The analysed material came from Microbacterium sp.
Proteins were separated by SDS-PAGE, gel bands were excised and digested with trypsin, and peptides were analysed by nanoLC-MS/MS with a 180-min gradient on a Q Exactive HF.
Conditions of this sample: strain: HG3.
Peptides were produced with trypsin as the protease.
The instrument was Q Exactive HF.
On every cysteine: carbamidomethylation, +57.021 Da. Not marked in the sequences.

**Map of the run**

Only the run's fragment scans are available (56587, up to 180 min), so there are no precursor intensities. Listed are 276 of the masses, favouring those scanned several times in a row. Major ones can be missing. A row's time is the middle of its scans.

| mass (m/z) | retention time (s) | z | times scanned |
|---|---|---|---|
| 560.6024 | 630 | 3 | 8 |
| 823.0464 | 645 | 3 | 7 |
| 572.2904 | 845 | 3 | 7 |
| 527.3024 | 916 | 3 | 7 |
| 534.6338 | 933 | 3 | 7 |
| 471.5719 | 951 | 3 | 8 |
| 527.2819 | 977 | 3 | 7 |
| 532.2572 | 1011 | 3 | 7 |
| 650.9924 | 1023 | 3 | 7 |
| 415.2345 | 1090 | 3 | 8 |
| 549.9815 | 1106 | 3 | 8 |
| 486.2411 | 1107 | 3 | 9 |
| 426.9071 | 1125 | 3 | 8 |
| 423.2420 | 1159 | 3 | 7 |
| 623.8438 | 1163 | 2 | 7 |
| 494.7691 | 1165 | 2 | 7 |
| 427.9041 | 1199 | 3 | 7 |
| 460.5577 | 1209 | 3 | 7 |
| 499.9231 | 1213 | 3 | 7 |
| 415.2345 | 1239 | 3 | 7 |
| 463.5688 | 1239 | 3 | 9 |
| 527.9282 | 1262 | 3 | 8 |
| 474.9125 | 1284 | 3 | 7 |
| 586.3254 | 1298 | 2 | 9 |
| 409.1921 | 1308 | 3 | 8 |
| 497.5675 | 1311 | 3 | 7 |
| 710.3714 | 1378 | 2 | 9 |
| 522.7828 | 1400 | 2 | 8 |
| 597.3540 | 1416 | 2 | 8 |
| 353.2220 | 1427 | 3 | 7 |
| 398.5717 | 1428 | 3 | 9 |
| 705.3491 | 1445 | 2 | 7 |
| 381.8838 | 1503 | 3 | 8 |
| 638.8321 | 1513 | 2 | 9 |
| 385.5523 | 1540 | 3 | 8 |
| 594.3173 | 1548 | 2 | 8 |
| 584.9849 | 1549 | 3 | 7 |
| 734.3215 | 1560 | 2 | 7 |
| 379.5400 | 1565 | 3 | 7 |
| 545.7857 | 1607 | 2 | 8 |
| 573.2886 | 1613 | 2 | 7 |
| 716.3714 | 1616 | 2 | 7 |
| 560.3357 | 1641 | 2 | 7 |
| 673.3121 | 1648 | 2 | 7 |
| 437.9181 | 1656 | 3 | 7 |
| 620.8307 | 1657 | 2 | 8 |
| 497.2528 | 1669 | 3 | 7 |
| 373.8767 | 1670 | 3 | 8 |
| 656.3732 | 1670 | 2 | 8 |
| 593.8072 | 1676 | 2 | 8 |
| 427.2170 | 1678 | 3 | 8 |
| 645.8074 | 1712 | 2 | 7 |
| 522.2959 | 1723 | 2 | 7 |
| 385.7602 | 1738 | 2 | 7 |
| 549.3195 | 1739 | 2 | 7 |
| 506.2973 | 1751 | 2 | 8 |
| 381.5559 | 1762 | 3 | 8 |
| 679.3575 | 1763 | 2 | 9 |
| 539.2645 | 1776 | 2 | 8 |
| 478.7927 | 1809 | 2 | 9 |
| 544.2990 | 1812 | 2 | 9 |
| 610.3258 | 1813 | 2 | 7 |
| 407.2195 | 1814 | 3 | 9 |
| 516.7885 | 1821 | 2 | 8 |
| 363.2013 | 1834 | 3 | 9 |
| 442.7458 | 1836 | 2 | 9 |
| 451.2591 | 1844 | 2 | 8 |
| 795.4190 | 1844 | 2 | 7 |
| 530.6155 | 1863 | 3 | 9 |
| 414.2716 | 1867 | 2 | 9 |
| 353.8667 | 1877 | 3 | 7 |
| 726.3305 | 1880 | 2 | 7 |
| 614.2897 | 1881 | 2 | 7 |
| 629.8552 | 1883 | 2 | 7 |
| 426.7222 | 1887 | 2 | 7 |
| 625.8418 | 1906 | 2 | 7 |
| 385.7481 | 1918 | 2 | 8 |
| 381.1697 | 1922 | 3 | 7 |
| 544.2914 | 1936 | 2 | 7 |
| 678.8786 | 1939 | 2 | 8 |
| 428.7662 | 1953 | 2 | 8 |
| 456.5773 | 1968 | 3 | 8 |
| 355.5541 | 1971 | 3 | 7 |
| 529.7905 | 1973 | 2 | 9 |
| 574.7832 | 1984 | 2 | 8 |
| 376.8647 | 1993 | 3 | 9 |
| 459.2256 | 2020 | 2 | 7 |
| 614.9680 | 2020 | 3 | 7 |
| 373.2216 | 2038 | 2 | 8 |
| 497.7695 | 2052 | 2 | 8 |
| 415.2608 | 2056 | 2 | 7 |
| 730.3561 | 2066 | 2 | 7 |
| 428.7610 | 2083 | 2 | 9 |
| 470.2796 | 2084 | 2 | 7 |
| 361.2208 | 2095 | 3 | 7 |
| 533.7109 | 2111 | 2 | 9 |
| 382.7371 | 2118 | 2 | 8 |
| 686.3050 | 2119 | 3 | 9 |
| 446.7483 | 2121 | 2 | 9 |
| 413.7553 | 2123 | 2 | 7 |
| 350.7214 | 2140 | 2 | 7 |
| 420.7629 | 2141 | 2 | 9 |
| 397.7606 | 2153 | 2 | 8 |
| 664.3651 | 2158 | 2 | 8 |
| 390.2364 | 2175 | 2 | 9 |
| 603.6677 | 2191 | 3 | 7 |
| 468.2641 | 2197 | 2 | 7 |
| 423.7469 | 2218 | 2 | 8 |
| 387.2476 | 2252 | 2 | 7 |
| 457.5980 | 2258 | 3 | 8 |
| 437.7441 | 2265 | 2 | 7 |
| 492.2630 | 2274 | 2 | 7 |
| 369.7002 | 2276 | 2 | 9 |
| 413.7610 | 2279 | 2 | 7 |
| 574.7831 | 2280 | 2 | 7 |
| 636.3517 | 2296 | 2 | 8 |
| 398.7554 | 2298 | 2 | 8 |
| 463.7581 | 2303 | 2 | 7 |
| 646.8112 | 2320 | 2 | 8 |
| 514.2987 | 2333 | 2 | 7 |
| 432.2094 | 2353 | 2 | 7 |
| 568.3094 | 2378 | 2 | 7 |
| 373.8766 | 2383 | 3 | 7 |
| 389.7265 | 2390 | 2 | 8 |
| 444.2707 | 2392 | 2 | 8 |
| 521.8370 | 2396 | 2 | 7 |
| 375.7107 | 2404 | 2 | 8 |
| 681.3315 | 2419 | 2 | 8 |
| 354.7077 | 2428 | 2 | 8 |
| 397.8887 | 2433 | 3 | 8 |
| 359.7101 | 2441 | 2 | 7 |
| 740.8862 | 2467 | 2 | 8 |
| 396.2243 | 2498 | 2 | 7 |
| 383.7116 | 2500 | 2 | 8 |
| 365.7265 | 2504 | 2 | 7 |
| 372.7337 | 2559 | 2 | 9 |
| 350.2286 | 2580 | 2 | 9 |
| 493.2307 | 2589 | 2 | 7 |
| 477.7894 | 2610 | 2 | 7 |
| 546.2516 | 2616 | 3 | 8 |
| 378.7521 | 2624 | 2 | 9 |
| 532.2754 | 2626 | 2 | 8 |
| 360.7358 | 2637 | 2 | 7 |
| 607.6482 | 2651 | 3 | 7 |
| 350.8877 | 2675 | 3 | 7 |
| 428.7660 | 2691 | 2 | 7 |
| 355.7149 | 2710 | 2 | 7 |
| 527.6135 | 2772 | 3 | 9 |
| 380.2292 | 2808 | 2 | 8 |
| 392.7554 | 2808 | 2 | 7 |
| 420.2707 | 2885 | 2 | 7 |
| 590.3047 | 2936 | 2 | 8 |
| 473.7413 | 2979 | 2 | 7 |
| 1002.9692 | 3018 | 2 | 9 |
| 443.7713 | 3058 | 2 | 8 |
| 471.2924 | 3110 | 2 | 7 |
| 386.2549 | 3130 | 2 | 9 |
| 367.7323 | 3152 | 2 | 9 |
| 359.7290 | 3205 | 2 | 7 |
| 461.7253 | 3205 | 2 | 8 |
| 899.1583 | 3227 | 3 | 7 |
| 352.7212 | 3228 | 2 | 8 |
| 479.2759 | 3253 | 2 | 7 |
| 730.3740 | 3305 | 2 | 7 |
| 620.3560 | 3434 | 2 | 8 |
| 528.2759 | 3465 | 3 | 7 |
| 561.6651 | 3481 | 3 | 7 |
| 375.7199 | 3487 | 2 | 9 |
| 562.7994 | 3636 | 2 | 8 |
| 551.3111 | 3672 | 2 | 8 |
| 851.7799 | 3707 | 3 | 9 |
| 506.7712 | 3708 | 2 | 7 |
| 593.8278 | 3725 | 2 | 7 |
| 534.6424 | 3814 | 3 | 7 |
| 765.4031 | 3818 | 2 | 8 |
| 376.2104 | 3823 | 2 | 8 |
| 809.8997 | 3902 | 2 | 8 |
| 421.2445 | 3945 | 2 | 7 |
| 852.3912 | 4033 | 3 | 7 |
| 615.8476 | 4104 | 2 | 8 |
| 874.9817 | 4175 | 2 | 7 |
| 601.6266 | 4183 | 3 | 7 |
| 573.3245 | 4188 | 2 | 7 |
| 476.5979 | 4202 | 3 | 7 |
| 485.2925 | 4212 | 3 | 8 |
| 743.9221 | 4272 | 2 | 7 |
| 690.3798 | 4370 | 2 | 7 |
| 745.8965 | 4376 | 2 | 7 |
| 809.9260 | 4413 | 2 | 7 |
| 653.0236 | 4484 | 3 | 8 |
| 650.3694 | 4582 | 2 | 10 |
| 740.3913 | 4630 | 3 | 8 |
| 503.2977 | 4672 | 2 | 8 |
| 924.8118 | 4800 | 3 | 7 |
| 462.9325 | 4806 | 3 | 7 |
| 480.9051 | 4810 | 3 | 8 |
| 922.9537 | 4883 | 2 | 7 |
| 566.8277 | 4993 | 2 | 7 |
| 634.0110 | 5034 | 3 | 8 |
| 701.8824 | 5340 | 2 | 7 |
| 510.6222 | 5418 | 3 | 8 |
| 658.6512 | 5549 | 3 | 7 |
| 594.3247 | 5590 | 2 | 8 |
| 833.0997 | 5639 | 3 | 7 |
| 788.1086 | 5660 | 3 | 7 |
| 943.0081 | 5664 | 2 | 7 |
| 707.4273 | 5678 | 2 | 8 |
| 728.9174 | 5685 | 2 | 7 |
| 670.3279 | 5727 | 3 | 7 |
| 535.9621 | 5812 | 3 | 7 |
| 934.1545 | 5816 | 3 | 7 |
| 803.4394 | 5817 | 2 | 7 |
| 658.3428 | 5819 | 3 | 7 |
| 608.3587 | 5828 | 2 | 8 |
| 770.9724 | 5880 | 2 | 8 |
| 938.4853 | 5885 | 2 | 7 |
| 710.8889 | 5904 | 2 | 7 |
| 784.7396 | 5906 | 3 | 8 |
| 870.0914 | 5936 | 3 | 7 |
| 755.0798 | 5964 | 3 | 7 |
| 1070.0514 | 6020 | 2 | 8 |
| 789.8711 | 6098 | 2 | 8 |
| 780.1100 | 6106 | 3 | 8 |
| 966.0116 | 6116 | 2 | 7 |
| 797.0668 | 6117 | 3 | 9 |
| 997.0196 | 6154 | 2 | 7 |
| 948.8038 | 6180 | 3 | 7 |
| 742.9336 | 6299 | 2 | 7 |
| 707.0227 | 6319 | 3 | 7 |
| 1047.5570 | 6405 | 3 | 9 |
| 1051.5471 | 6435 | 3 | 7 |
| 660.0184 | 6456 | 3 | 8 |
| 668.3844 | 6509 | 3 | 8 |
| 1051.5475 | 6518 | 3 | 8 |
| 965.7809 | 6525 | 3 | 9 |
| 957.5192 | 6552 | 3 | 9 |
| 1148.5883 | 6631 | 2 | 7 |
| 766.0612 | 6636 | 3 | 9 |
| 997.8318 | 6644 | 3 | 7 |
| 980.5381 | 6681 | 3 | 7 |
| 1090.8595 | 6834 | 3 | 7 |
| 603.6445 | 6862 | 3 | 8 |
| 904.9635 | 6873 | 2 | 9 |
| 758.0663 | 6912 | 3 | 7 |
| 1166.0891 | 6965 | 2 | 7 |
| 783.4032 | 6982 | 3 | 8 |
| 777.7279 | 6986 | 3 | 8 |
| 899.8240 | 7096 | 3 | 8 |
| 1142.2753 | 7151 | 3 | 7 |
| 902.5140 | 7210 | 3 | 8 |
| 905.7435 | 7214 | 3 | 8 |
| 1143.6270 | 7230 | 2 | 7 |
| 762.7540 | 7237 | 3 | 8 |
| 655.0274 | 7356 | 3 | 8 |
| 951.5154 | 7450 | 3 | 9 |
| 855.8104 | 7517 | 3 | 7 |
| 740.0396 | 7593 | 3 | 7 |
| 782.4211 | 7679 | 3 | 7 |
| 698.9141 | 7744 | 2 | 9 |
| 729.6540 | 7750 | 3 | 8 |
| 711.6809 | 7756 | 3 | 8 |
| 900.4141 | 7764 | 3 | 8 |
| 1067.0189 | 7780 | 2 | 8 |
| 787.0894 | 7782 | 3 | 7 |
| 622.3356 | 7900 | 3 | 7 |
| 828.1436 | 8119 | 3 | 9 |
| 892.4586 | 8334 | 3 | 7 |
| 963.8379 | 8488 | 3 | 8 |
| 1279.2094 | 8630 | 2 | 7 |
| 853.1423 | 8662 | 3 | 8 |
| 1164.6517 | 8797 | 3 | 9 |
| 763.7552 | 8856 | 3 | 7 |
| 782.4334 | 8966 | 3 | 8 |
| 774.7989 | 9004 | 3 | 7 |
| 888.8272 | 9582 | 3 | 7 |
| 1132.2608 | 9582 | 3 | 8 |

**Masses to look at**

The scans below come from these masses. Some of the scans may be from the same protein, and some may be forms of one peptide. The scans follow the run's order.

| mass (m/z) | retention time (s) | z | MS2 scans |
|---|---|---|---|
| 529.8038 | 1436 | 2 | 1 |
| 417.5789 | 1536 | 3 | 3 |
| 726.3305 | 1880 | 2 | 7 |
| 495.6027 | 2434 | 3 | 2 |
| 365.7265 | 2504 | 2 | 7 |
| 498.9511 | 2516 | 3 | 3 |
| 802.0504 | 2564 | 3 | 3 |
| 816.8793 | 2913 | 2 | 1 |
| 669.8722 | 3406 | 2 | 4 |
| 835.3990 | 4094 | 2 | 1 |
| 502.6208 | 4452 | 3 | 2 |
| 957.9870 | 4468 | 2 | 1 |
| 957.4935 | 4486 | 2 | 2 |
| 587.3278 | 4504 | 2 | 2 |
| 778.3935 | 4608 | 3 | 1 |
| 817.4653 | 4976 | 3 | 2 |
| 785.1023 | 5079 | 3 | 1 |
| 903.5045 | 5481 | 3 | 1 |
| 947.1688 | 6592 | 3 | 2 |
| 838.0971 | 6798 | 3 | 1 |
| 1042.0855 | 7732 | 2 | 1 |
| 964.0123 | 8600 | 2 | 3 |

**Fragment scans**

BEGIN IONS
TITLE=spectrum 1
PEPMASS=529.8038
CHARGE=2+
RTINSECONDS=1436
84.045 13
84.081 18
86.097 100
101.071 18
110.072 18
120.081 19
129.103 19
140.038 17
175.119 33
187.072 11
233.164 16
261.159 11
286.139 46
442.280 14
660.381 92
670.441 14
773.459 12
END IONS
Candidate peptides:
- ADVLPYKPR (98%)
Peak identities: 175.119 y1 +R, 660.381 y5, 773.459 y6 +L, 187.072 b2 +AD, 286.139 b3 +V, 84.081 immonium K-NH3, 86.097 immonium L/I

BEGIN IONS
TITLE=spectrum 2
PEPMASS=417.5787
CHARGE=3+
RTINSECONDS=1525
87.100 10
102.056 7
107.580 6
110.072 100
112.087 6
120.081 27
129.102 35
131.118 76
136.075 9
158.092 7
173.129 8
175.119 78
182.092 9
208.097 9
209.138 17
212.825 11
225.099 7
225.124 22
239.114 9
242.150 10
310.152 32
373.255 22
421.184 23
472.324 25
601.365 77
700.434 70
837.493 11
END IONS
Candidate peptides:
- LQATHVEVVVR (99%)
Peak identities: 175.119 y1 +R, 373.255 y3 +VV, 472.324 y4 +V, 601.365 y5 +E, 700.434 y6 +V, 837.493 y7 +H, 242.150 b2 +LQ, 158.092 y1-NH3, 225.124 b2-NH3, 239.114 int(TH), 310.152 int(ATH), 102.056 immonium E, 110.072 immonium H, 112.087 immonium R-NH3

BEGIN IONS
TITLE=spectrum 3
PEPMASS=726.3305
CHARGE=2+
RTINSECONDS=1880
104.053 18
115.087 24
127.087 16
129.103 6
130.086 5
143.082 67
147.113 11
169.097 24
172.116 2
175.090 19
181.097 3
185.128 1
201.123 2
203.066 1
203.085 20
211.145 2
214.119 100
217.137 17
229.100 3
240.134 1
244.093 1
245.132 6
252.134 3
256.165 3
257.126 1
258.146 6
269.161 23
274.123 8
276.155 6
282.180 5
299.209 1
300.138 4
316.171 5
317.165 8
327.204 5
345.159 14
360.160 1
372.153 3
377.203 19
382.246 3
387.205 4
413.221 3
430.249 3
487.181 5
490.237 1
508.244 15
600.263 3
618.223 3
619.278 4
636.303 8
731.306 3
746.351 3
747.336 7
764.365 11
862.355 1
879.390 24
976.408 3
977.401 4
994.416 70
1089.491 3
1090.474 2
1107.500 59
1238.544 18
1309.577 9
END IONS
Candidate peptides:
- AAAMLDDQQMTEK (99%)
Peak identities: 147.113 y1 +K, 276.155 y2 +E, 377.203 y3 +T, 508.244 y4 +M, 636.303 y5 +Q, 764.365 y6 +Q, 879.390 y7 +D, 994.416 y8 +D, 1107.500 y9 +L, 1238.544 y10 +M, 1309.577 y11 +A, 143.082 b2 +AA, 214.119 b3 +A, 345.159 b4 +M, 129.103 y1-H2O, 130.086 y1-NH3, 258.146 y2-H2O, 490.237 y4-H2O, 619.278 y5-NH3, 746.351 y6-H2O, 747.336 y6-NH3, 862.355 y7-NH3, 976.408 y8-H2O, 1089.491 y9-H2O, 1090.474 y9-NH3, 115.087 a2, 317.165 a4, 175.090 int(AM-CO), 203.085 int(AM), 217.137 int(ML-CO), 244.093 int(DQ), 245.132 int(ML), 257.126 int(QQ), 274.123 int(AAM), 316.171 int(AML), 360.160 int(MLD), 372.153 int(DQQ), 387.205 int(AAML), 487.181 int(DDQQ), 104.053 immonium M

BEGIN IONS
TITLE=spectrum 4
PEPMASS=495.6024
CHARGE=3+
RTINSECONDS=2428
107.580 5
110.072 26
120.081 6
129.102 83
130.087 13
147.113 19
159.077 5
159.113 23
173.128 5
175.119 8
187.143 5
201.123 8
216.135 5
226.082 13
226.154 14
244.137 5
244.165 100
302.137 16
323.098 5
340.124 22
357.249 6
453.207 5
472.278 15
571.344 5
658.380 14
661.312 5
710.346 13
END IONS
Candidate peptides:
- ENNLKEVSVDIPK (99%)
Peak identities: 147.113 y1 +K, 244.165 y2 +P, 357.249 y3 +I, 472.278 y4 +D, 571.344 y5 +V, 658.380 y6 +S, 129.102 y1-H2O, 130.087 y1-NH3, 226.154 y2-H2O, 226.082 b2-H2O, 340.124 b3-H2O, 453.207 b4-H2O, 710.346 b6-H2O, 302.137 int(SVD)

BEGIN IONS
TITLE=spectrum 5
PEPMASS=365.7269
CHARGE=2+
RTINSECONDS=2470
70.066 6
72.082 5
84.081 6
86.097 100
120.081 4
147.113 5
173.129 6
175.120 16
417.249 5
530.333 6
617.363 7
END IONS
Candidate peptides:
- LSAALAGK (75%)
- something else (25%)
From: DNA-(apurinic or apyrimidinic site) lyase (nei_2, A0A4Y3QN39, Microbacterium testaceum), if the peptide is right
Peak identities: 147.113 y1 +K, 530.333 y6, 617.363 y7 +S, 173.129 a2, 84.081 immonium K-NH3, 86.097 immonium L/I

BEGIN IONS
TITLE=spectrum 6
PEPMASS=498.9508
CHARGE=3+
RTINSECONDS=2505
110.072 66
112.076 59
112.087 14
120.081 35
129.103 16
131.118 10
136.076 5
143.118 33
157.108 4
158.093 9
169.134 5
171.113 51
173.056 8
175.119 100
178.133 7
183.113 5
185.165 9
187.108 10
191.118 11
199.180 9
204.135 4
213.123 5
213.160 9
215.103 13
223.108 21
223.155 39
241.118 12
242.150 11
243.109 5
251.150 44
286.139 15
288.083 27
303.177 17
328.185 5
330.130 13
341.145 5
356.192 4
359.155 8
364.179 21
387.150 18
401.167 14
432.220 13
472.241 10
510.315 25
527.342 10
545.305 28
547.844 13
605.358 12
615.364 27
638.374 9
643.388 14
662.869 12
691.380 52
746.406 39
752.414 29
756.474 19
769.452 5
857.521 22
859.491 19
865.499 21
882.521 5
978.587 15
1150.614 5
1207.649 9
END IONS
Candidate peptides:
- LGDDVLLNQPVRR (99%)
From: Putative putrescine oxidase (MTE01_23850, A0A4Y3QQT2, Microbacterium testaceum)
Peak identities: 175.119 y1 +R, 527.342 y4 +PVR, 882.521 y7 +LNQ, 547.844 y9^2 +VL, 605.358 y10^2 +D, 662.869 y11^2 +D, 691.380 y12^2 +G, 171.113 b2 +LG, 286.139 b3 +D, 401.167 b4 +D, 157.108 y1-H2O, 158.093 y1-NH3, 510.315 y4-NH3, 638.374 y5-NH3, 752.414 y6-NH3, 865.499 y7-NH3, 978.587 y8-NH3, 143.118 a2, 288.083 int(GDD), 328.185 int(DVL), 330.130 int(DDV), 356.192 int(LNQ), 387.150 int(GDDV), 112.087 immonium R-NH3

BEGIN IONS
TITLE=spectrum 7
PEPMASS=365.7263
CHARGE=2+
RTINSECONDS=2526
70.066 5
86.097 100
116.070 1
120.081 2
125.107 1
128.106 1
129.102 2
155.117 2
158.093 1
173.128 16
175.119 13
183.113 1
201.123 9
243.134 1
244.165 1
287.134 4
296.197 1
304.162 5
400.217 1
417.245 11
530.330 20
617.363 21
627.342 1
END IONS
Candidate peptides:
- LSAALAGK (35%)
- something else (65%)
From: DNA-(apurinic or apyrimidinic site) lyase (nei_2, A0A4Y3QN39, Microbacterium testaceum), if the peptide is right
Peak identities: 530.330 y6, 617.363 y7 +S, 201.123 b2 +LS, 129.102 y1-H2O, 183.113 b2-H2O, 173.128 a2, 244.165 a3, 86.097 immonium L/I

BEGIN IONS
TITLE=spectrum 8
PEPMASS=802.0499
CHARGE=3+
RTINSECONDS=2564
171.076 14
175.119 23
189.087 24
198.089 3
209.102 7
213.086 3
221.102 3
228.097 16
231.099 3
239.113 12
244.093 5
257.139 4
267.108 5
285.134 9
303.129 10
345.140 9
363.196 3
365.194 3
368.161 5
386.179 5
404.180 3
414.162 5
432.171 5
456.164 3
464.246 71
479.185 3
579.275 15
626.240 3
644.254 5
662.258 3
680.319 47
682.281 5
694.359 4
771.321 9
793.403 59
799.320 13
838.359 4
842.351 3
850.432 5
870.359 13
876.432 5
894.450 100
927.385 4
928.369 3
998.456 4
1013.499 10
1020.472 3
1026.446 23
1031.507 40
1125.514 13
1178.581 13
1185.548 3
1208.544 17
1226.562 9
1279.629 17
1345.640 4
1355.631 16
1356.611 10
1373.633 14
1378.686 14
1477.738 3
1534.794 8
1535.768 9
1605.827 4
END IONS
Candidate peptides:
- STGGETEHAGVVTFHTLTDTSTR (99%)
Peak identities: 175.119 y1 +R, 363.196 y3 +ST, 464.246 y4 +T, 579.275 y5 +D, 680.319 y6 +T, 793.403 y7 +L, 894.450 y8 +T, 1031.507 y9 +H, 1178.581 y10 +F, 1279.629 y11 +T, 1378.686 y12 +V, 1477.738 y13 +V, 1534.794 y14 +G, 1605.827 y15 +A, 189.087 b2 +ST, 303.129 b4 +GG, 432.171 b5 +E, 662.258 b7 +TE, 799.320 b8 +H, 870.359 b9 +A, 927.385 b10 +G, 1026.446 b11 +V, 1125.514 b12 +V, 1226.562 b13 +T, 1373.633 b14 +F, 876.432 y8-H2O, 1013.499 y9-H2O, 171.076 b2-H2O, 228.097 b3-H2O, 414.162 b5-H2O, 644.254 b7-H2O, 1208.544 b13-H2O, 1355.631 b14-H2O, 404.180 a5, 771.321 a8, 998.456 a11, 1345.640 a14, 209.102 int(HA), 213.086 int(ET-H2O), 221.102 int(HT-H2O), 231.099 int(ET), 239.113 int(HT), 244.093 int(GGE), 257.139 int(FH-CO), 267.108 int(EH), 285.134 int(FH), 345.140 int(TGGE), 365.194 int(HAGV), 386.179 int(TFH)

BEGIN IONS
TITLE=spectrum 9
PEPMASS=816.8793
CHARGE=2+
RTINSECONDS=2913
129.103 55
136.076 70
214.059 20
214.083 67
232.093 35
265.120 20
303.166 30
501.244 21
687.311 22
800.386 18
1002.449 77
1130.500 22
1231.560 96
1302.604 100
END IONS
Candidate peptides:
- SSGVATQSDLADYYR (99%)
From: Winged helix DNA-binding domain-containing protein (NMQ05_12155, A0ACD4B2U4, Microbacterium maritypicum)
Peak identities: 501.244 y3 +YYR, 687.311 y5 +AD, 800.386 y6 +L, 1002.449 y8 +SD, 1130.500 y9 +Q, 1231.560 y10 +T, 1302.604 y11 +A, 232.093 b3 +SSG, 214.083 b3-H2O, 136.076 immonium Y

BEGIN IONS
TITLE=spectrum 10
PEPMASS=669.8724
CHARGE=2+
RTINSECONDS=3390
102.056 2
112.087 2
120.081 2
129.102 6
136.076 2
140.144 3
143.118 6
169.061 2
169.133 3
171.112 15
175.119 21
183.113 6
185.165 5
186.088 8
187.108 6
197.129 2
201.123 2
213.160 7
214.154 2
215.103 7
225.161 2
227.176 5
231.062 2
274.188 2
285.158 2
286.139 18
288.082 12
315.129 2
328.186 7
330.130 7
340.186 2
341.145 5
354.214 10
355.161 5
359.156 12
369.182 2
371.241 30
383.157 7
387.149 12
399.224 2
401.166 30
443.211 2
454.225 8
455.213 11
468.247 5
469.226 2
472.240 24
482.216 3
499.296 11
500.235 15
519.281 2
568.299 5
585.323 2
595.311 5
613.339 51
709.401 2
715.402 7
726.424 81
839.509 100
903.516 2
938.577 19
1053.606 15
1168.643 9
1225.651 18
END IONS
Relative to scan 6, this peptide measures about 156.10 Da lighter. Shared peaks include that scan's b2, b3, b4 and y1. Moved by the same mass: that scan's y4 to 371.241 (y3 here), y7 to 726.424 (y6 here).
Candidate peptides:
- LGDDVLLNQPVR (99%)
From: Putative putrescine oxidase (MTE01_23850, A0A4Y3QQT2, Microbacterium testaceum)
Peak identities: 175.119 y1 +R, 274.188 y2 +V, 371.241 y3 +P, 499.296 y4 +Q, 613.339 y5 +N, 726.424 y6 +L, 839.509 y7 +L, 938.577 y8 +V, 1053.606 y9 +D, 1225.651 y11 +GD, 171.112 b2 +LG, 286.139 b3 +D, 401.166 b4 +D, 500.235 b5 +V, 354.214 y3-NH3, 709.401 y6-NH3, 383.157 b4-H2O, 595.311 b6-H2O, 143.118 a2, 472.240 a5, 169.133 int(PV-CO), 185.165 int(VL-CO), 187.108 int(DV-CO), 197.129 int(PV), 213.160 int(VL), 215.103 int(DV), 227.176 int(LL), 231.062 int(DD), 288.082 int(GDD), 328.186 int(DVL), 330.130 int(DDV), 387.149 int(GDDV), 443.211 int(DDVL), 112.087 immonium R-NH3

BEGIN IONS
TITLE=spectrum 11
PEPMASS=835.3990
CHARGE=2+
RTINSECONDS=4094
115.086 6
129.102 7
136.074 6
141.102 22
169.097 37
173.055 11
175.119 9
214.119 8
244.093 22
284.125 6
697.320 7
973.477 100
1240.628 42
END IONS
Candidate peptides:
- DGAADPAVPTGDEWIR (90%)
Peak identities: 175.119 y1 +R, 973.477 y8, 1240.628 y11 +PAV, 173.055 b2 +DG, 244.093 b3 +A, 697.320 b8, 141.102 int(PA-CO), 169.097 int(PA), 284.125 int(ADP)

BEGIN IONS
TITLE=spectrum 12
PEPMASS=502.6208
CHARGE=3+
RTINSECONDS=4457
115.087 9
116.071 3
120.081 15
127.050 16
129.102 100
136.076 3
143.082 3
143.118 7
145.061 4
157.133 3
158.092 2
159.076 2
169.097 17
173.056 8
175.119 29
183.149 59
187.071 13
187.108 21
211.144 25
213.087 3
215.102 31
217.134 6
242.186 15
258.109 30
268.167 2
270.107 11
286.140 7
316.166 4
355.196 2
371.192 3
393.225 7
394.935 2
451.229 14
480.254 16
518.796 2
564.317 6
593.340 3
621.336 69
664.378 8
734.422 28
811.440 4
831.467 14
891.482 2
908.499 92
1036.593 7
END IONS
Candidate peptides:
- VDAALKPFALSFAR (99%)
Peak identities: 175.119 y1 +R, 393.225 y3 +FA, 480.254 y4 +S, 593.340 y5 +L, 664.378 y6 +A, 811.440 y7 +F, 908.499 y8 +P, 1036.593 y9 +K, 518.796 y9^2, 215.102 b2 +VD, 286.140 b3 +A, 158.092 y1-NH3, 187.108 a2, 258.109 int(DAA), 316.166 int(PFA), 371.192 int(DAAL), 120.081 immonium F

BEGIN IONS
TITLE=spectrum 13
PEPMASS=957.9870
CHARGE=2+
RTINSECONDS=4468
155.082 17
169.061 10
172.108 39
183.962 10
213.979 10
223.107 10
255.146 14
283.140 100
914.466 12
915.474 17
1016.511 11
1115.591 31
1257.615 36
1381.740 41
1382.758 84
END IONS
Candidate peptides:
- SYPGQPGIVTPAQ(deam)IDGWK (80%)
- something else (20%)
Peak identities: 915.474 y8, 1016.511 y9 +T, 1115.591 y10 +V, 1382.758 y13 +PGI, 914.466 y17^2, 223.107 a2

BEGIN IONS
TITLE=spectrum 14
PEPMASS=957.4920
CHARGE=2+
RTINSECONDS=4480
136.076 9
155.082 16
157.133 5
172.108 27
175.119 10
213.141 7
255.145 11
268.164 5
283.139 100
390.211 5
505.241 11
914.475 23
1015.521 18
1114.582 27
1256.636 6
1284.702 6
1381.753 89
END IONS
Candidate peptides:
- SYPGQPGIVTPAQIDGWK (90%)
Peak identities: 390.211 y3 +GWK, 505.241 y4 +D, 914.475 y8, 1015.521 y9 +T, 1114.582 y10 +V, 1284.702 y12 +GI, 1381.753 y13 +P, 155.082 int(PG), 268.164 int(PGI), 283.139 int(PGQ), 136.076 immonium Y

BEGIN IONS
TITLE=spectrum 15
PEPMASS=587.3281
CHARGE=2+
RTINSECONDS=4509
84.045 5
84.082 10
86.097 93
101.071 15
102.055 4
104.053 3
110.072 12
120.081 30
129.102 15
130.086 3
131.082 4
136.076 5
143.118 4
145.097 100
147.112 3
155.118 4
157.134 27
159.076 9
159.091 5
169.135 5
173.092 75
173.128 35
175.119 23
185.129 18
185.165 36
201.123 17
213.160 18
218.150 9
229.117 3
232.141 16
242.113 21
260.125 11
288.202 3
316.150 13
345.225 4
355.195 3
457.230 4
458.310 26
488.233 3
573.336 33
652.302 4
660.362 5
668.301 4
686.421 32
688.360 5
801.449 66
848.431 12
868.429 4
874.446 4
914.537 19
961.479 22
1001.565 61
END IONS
Candidate peptides:
- TASLDLDLIGR (99%)
From: Class II fructose-bisphosphate aldolase (NMQ05_00595, A0ACD4B6E3, Microbacterium maritypicum)
Peak identities: 175.119 y1 +R, 232.141 y2 +G, 345.225 y3 +I, 458.310 y4 +L, 573.336 y5 +D, 686.421 y6 +L, 801.449 y7 +D, 914.537 y8 +L, 1001.565 y9 +S, 173.092 b2 +TA, 260.125 b3 +S, 488.233 b5 +LD, 242.113 b3-H2O, 355.195 b4-H2O, 145.097 a2, 131.082 int(AS-CO), 159.076 int(AS), 173.128 int(SL-CO), 201.123 int(SL), 229.117 int(LD), 316.150 int(SLD), 457.230 int(LDLD), 86.097 immonium L/I

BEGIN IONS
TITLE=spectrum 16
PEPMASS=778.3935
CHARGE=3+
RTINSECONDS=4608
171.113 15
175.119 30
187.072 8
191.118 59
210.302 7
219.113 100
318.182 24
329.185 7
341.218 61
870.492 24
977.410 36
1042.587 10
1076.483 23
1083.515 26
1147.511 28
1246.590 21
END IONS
Candidate peptides:
- AFVAATGVDALAVAVGSSHAM(ox)TDR (90%)
From: Class II fructose-bisphosphate aldolase (NMQ05_00595, A0ACD4B6E3, Microbacterium maritypicum)
Peak identities: 175.119 y1 +R, 977.410 y9, 1076.483 y10 +V, 1147.511 y11 +A, 1246.590 y12 +V, 219.113 b2 +AF, 318.182 b3 +V, 1083.515 y11-CH4SO, 191.118 a2, 171.113 int(VA), 187.072 int(DA), 329.185 int(ATGV), 341.218 int(AVAV)

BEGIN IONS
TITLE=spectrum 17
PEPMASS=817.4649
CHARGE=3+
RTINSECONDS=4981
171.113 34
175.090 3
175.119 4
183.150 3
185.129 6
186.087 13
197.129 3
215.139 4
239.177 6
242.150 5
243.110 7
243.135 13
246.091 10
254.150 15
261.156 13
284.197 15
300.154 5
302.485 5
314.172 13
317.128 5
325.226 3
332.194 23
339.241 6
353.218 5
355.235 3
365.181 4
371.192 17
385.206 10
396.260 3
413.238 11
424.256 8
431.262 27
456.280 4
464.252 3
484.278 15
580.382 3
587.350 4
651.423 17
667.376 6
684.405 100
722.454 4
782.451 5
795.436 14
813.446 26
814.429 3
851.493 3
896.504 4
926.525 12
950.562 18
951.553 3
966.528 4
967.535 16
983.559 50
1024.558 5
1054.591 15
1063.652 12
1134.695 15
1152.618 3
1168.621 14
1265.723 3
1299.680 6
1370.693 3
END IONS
Candidate peptides: not identified

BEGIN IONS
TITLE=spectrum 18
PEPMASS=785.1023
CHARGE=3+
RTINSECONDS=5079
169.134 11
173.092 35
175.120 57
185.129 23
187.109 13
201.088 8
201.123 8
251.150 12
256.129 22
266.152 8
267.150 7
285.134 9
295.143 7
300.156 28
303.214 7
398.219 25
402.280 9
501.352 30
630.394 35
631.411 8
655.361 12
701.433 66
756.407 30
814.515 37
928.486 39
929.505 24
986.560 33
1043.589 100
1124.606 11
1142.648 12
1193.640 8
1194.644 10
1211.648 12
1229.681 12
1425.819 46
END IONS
Candidate peptides:
- ATTGSLFHLPVSVGGDLAEVVKR (99%)
Peak identities: 175.120 y1 +R, 303.214 y2 +K, 402.280 y3 +V, 501.352 y4 +V, 630.394 y5 +E, 701.433 y6 +A, 814.515 y7 +L, 986.560 y9 +GD, 1043.589 y10 +G, 1142.648 y11 +V, 1229.681 y12 +S, 1425.819 y14 +PV, 173.092 b2 +AT, 928.486 b9, 1124.606 b11 +PV, 1211.648 b12 +S, 256.129 b3-H2O, 1193.640 b12-H2O, 185.129 int(LA), 187.109 int(VS), 201.088 int(AE), 201.123 int(SL), 251.150 int(HL), 285.134 int(FH), 300.156 int(DLA), 398.219 int(LFH), 1194.644 b12-H2O M+1

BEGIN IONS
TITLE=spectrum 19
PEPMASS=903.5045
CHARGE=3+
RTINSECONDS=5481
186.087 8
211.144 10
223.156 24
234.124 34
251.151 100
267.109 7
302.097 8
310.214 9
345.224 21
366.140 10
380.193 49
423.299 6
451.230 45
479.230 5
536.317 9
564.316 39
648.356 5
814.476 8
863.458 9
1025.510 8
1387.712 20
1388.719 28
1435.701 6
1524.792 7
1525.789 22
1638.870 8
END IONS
Candidate peptides:
- LHEALPVPLVLHGSSGVADAVIADAVR at M+2 (90%)
From: Class II fructose-bisphosphate aldolase (NMQ05_00595, A0ACD4B6E3, Microbacterium maritypicum)
Peak identities: 345.224 y3 +AVR, 814.476 y8, 1387.712 y15, 1524.792 y16 +H, 251.151 b2 +LH, 380.193 b3 +E, 451.230 b4 +A, 564.316 b5 +L, 223.156 a2, 536.317 a5, 211.144 int(LP), 267.109 int(HE), 310.214 int(LPV), 423.299 int(PLVL), 1388.719 y15 M+1, 1525.789 y16 M+1

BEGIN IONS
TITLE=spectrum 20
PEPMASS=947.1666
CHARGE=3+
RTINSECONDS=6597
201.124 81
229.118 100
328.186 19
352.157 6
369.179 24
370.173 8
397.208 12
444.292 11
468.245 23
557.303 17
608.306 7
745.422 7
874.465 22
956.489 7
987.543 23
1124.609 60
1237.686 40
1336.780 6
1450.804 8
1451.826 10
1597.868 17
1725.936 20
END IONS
Candidate peptides:
- DLVSAASAAGTGIGAFNVIHLETAEGLVR (90%)
From: Class II fructose-bisphosphate aldolase (NMQ05_00595, A0ACD4B6E3, Microbacterium maritypicum)
Peak identities: 444.292 y4, 745.422 y7 +TAE, 874.465 y8 +E, 987.543 y9 +L, 1124.609 y10 +H, 1237.686 y11 +I, 1336.780 y12 +V, 1450.804 y13 +N, 1597.868 y14 +F, 1725.936 y16 +GA, 229.118 b2 +DL, 328.186 b3 +V, 557.303 b6 +SAA, 397.208 b4-H2O, 468.245 b5-H2O, 201.124 a2

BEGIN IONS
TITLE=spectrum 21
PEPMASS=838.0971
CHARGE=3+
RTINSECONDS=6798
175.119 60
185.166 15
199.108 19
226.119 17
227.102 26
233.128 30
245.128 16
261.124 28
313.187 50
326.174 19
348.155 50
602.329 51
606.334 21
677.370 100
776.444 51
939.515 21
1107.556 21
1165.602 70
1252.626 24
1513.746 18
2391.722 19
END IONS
Candidate peptides:
- LAQIVDGFGVPYSPEYVAAFVNR (90%)
Peak identities: 175.119 y1 +R, 606.334 y5, 677.370 y6 +A, 776.444 y7 +V, 939.515 y8 +Y, 1165.602 y10 +PE, 1252.626 y11 +S, 313.187 b3 +LAQ, 199.108 int(PE-CO), 227.102 int(PE), 233.128 int(PY-CO), 261.124 int(PY), 348.155 int(PYS)

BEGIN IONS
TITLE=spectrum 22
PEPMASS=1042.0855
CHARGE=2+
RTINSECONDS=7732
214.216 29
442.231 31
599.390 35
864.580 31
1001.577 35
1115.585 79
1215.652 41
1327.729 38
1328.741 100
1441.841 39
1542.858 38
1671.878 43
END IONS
Candidate peptides:
- VEVNPLTGIDKEKAVEIAR at M+2 (60%)
- VGAALETLLVDSWGAPLLTR at M+1 (5%)
- something else (35%)
Peak identities under the best match: 1328.741 y12, 1542.858 y14 +LT, 442.231 b4

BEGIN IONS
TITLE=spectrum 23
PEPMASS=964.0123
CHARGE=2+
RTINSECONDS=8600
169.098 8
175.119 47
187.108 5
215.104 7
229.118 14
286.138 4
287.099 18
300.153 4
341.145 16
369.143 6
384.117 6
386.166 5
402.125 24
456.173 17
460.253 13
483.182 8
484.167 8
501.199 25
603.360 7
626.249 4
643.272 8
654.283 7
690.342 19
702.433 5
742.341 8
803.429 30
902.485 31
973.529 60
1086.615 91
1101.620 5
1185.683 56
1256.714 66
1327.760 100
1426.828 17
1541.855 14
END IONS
Candidate peptides:
- VDGNDVAAVLAVLTEAVDR (99%)
Peak identities: 175.119 y1 +R, 460.253 y4 +AVD, 690.342 y6 +TE, 803.429 y7 +L, 902.485 y8 +V, 973.529 y9 +A, 1086.615 y10 +L, 1185.683 y11 +V, 1256.714 y12 +A, 1327.760 y13 +A, 1426.828 y14 +V, 1541.855 y15 +D, 215.104 b2 +VD, 386.166 b4 +GN, 501.199 b5 +D, 742.341 b8 +VAA, 369.143 b4-NH3, 483.182 b5-H2O, 484.167 b5-NH3, 654.283 b7-NH3, 187.108 a2, 286.138 int(DVA), 287.099 int(DGN), 402.125 int(DGND)

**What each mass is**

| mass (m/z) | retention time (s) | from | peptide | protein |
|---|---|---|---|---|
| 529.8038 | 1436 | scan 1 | ADVLPYKPR | - |
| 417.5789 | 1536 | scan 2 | LQATHVEVVVR | - |
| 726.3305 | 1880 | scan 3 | AAAMLDDQQMTEK | - |
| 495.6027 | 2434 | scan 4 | ENNLKEVSVDIPK | - |
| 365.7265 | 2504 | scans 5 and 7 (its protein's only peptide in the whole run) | LSAALAGK (uncertain) | DNA-(apurinic or apyrimidinic site) lyase (A0A4Y3QN39), if the peptide is right (rests on one peptide) |
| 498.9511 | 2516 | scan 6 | LGDDVLLNQPVRR | Putative putrescine oxidase (A0A4Y3QQT2) |
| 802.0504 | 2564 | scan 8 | STGGETEHAGVVTFHTLTDTSTR | - |
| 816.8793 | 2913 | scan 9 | SSGVATQSDLADYYR | Winged helix DNA-binding domain-containing protein (A0ACD4B2U4) |
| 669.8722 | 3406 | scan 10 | LGDDVLLNQPVR | Putative putrescine oxidase (A0A4Y3QQT2) |
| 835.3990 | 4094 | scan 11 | DGAADPAVPTGDEWIR | - |
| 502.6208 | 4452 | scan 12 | VDAALKPFALSFAR | - |
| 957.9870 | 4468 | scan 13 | SYPGQPGIVTPAQ(deam)IDGWK (uncertain) | - |
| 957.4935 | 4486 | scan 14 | SYPGQPGIVTPAQIDGWK | - |
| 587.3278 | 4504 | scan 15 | TASLDLDLIGR | Class II fructose-bisphosphate aldolase (A0ACD4B6E3) |
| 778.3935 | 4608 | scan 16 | AFVAATGVDALAVAVGSSHAM(ox)TDR | Class II fructose-bisphosphate aldolase (A0ACD4B6E3) |
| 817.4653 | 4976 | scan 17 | unknown | - |
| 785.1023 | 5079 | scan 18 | ATTGSLFHLPVSVGGDLAEVVKR | - |
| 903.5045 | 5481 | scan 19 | LHEALPVPLVLHGSSGVADAVIADAVR at M+2 | Class II fructose-bisphosphate aldolase (A0ACD4B6E3) |
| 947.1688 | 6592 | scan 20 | DLVSAASAAGTGIGAFNVIHLETAEGLVR | Class II fructose-bisphosphate aldolase (A0ACD4B6E3) |
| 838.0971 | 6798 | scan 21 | LAQIVDGFGVPYSPEYVAAFVNR | - |
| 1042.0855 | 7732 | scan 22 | VEVNPLTGIDKEKAVEIAR at M+2 (uncertain) | - |
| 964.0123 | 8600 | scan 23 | VDGNDVAAVLAVLTEAVDR | - |

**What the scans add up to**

- Scans 6 and 10: 2 peptides of Putative putrescine oxidase (MTE01_23850, A0A4Y3QQT2, Microbacterium testaceum). These scans cover residues 225-237 of its 486 residues.
- Scans 15, 16, 19 and 20: 4 peptides of Class II fructose-bisphosphate aldolase (NMQ05_00595, A0ACD4B6E3, Microbacterium maritypicum). These scans cover residues 8-36 and 159-220 of its 284 residues.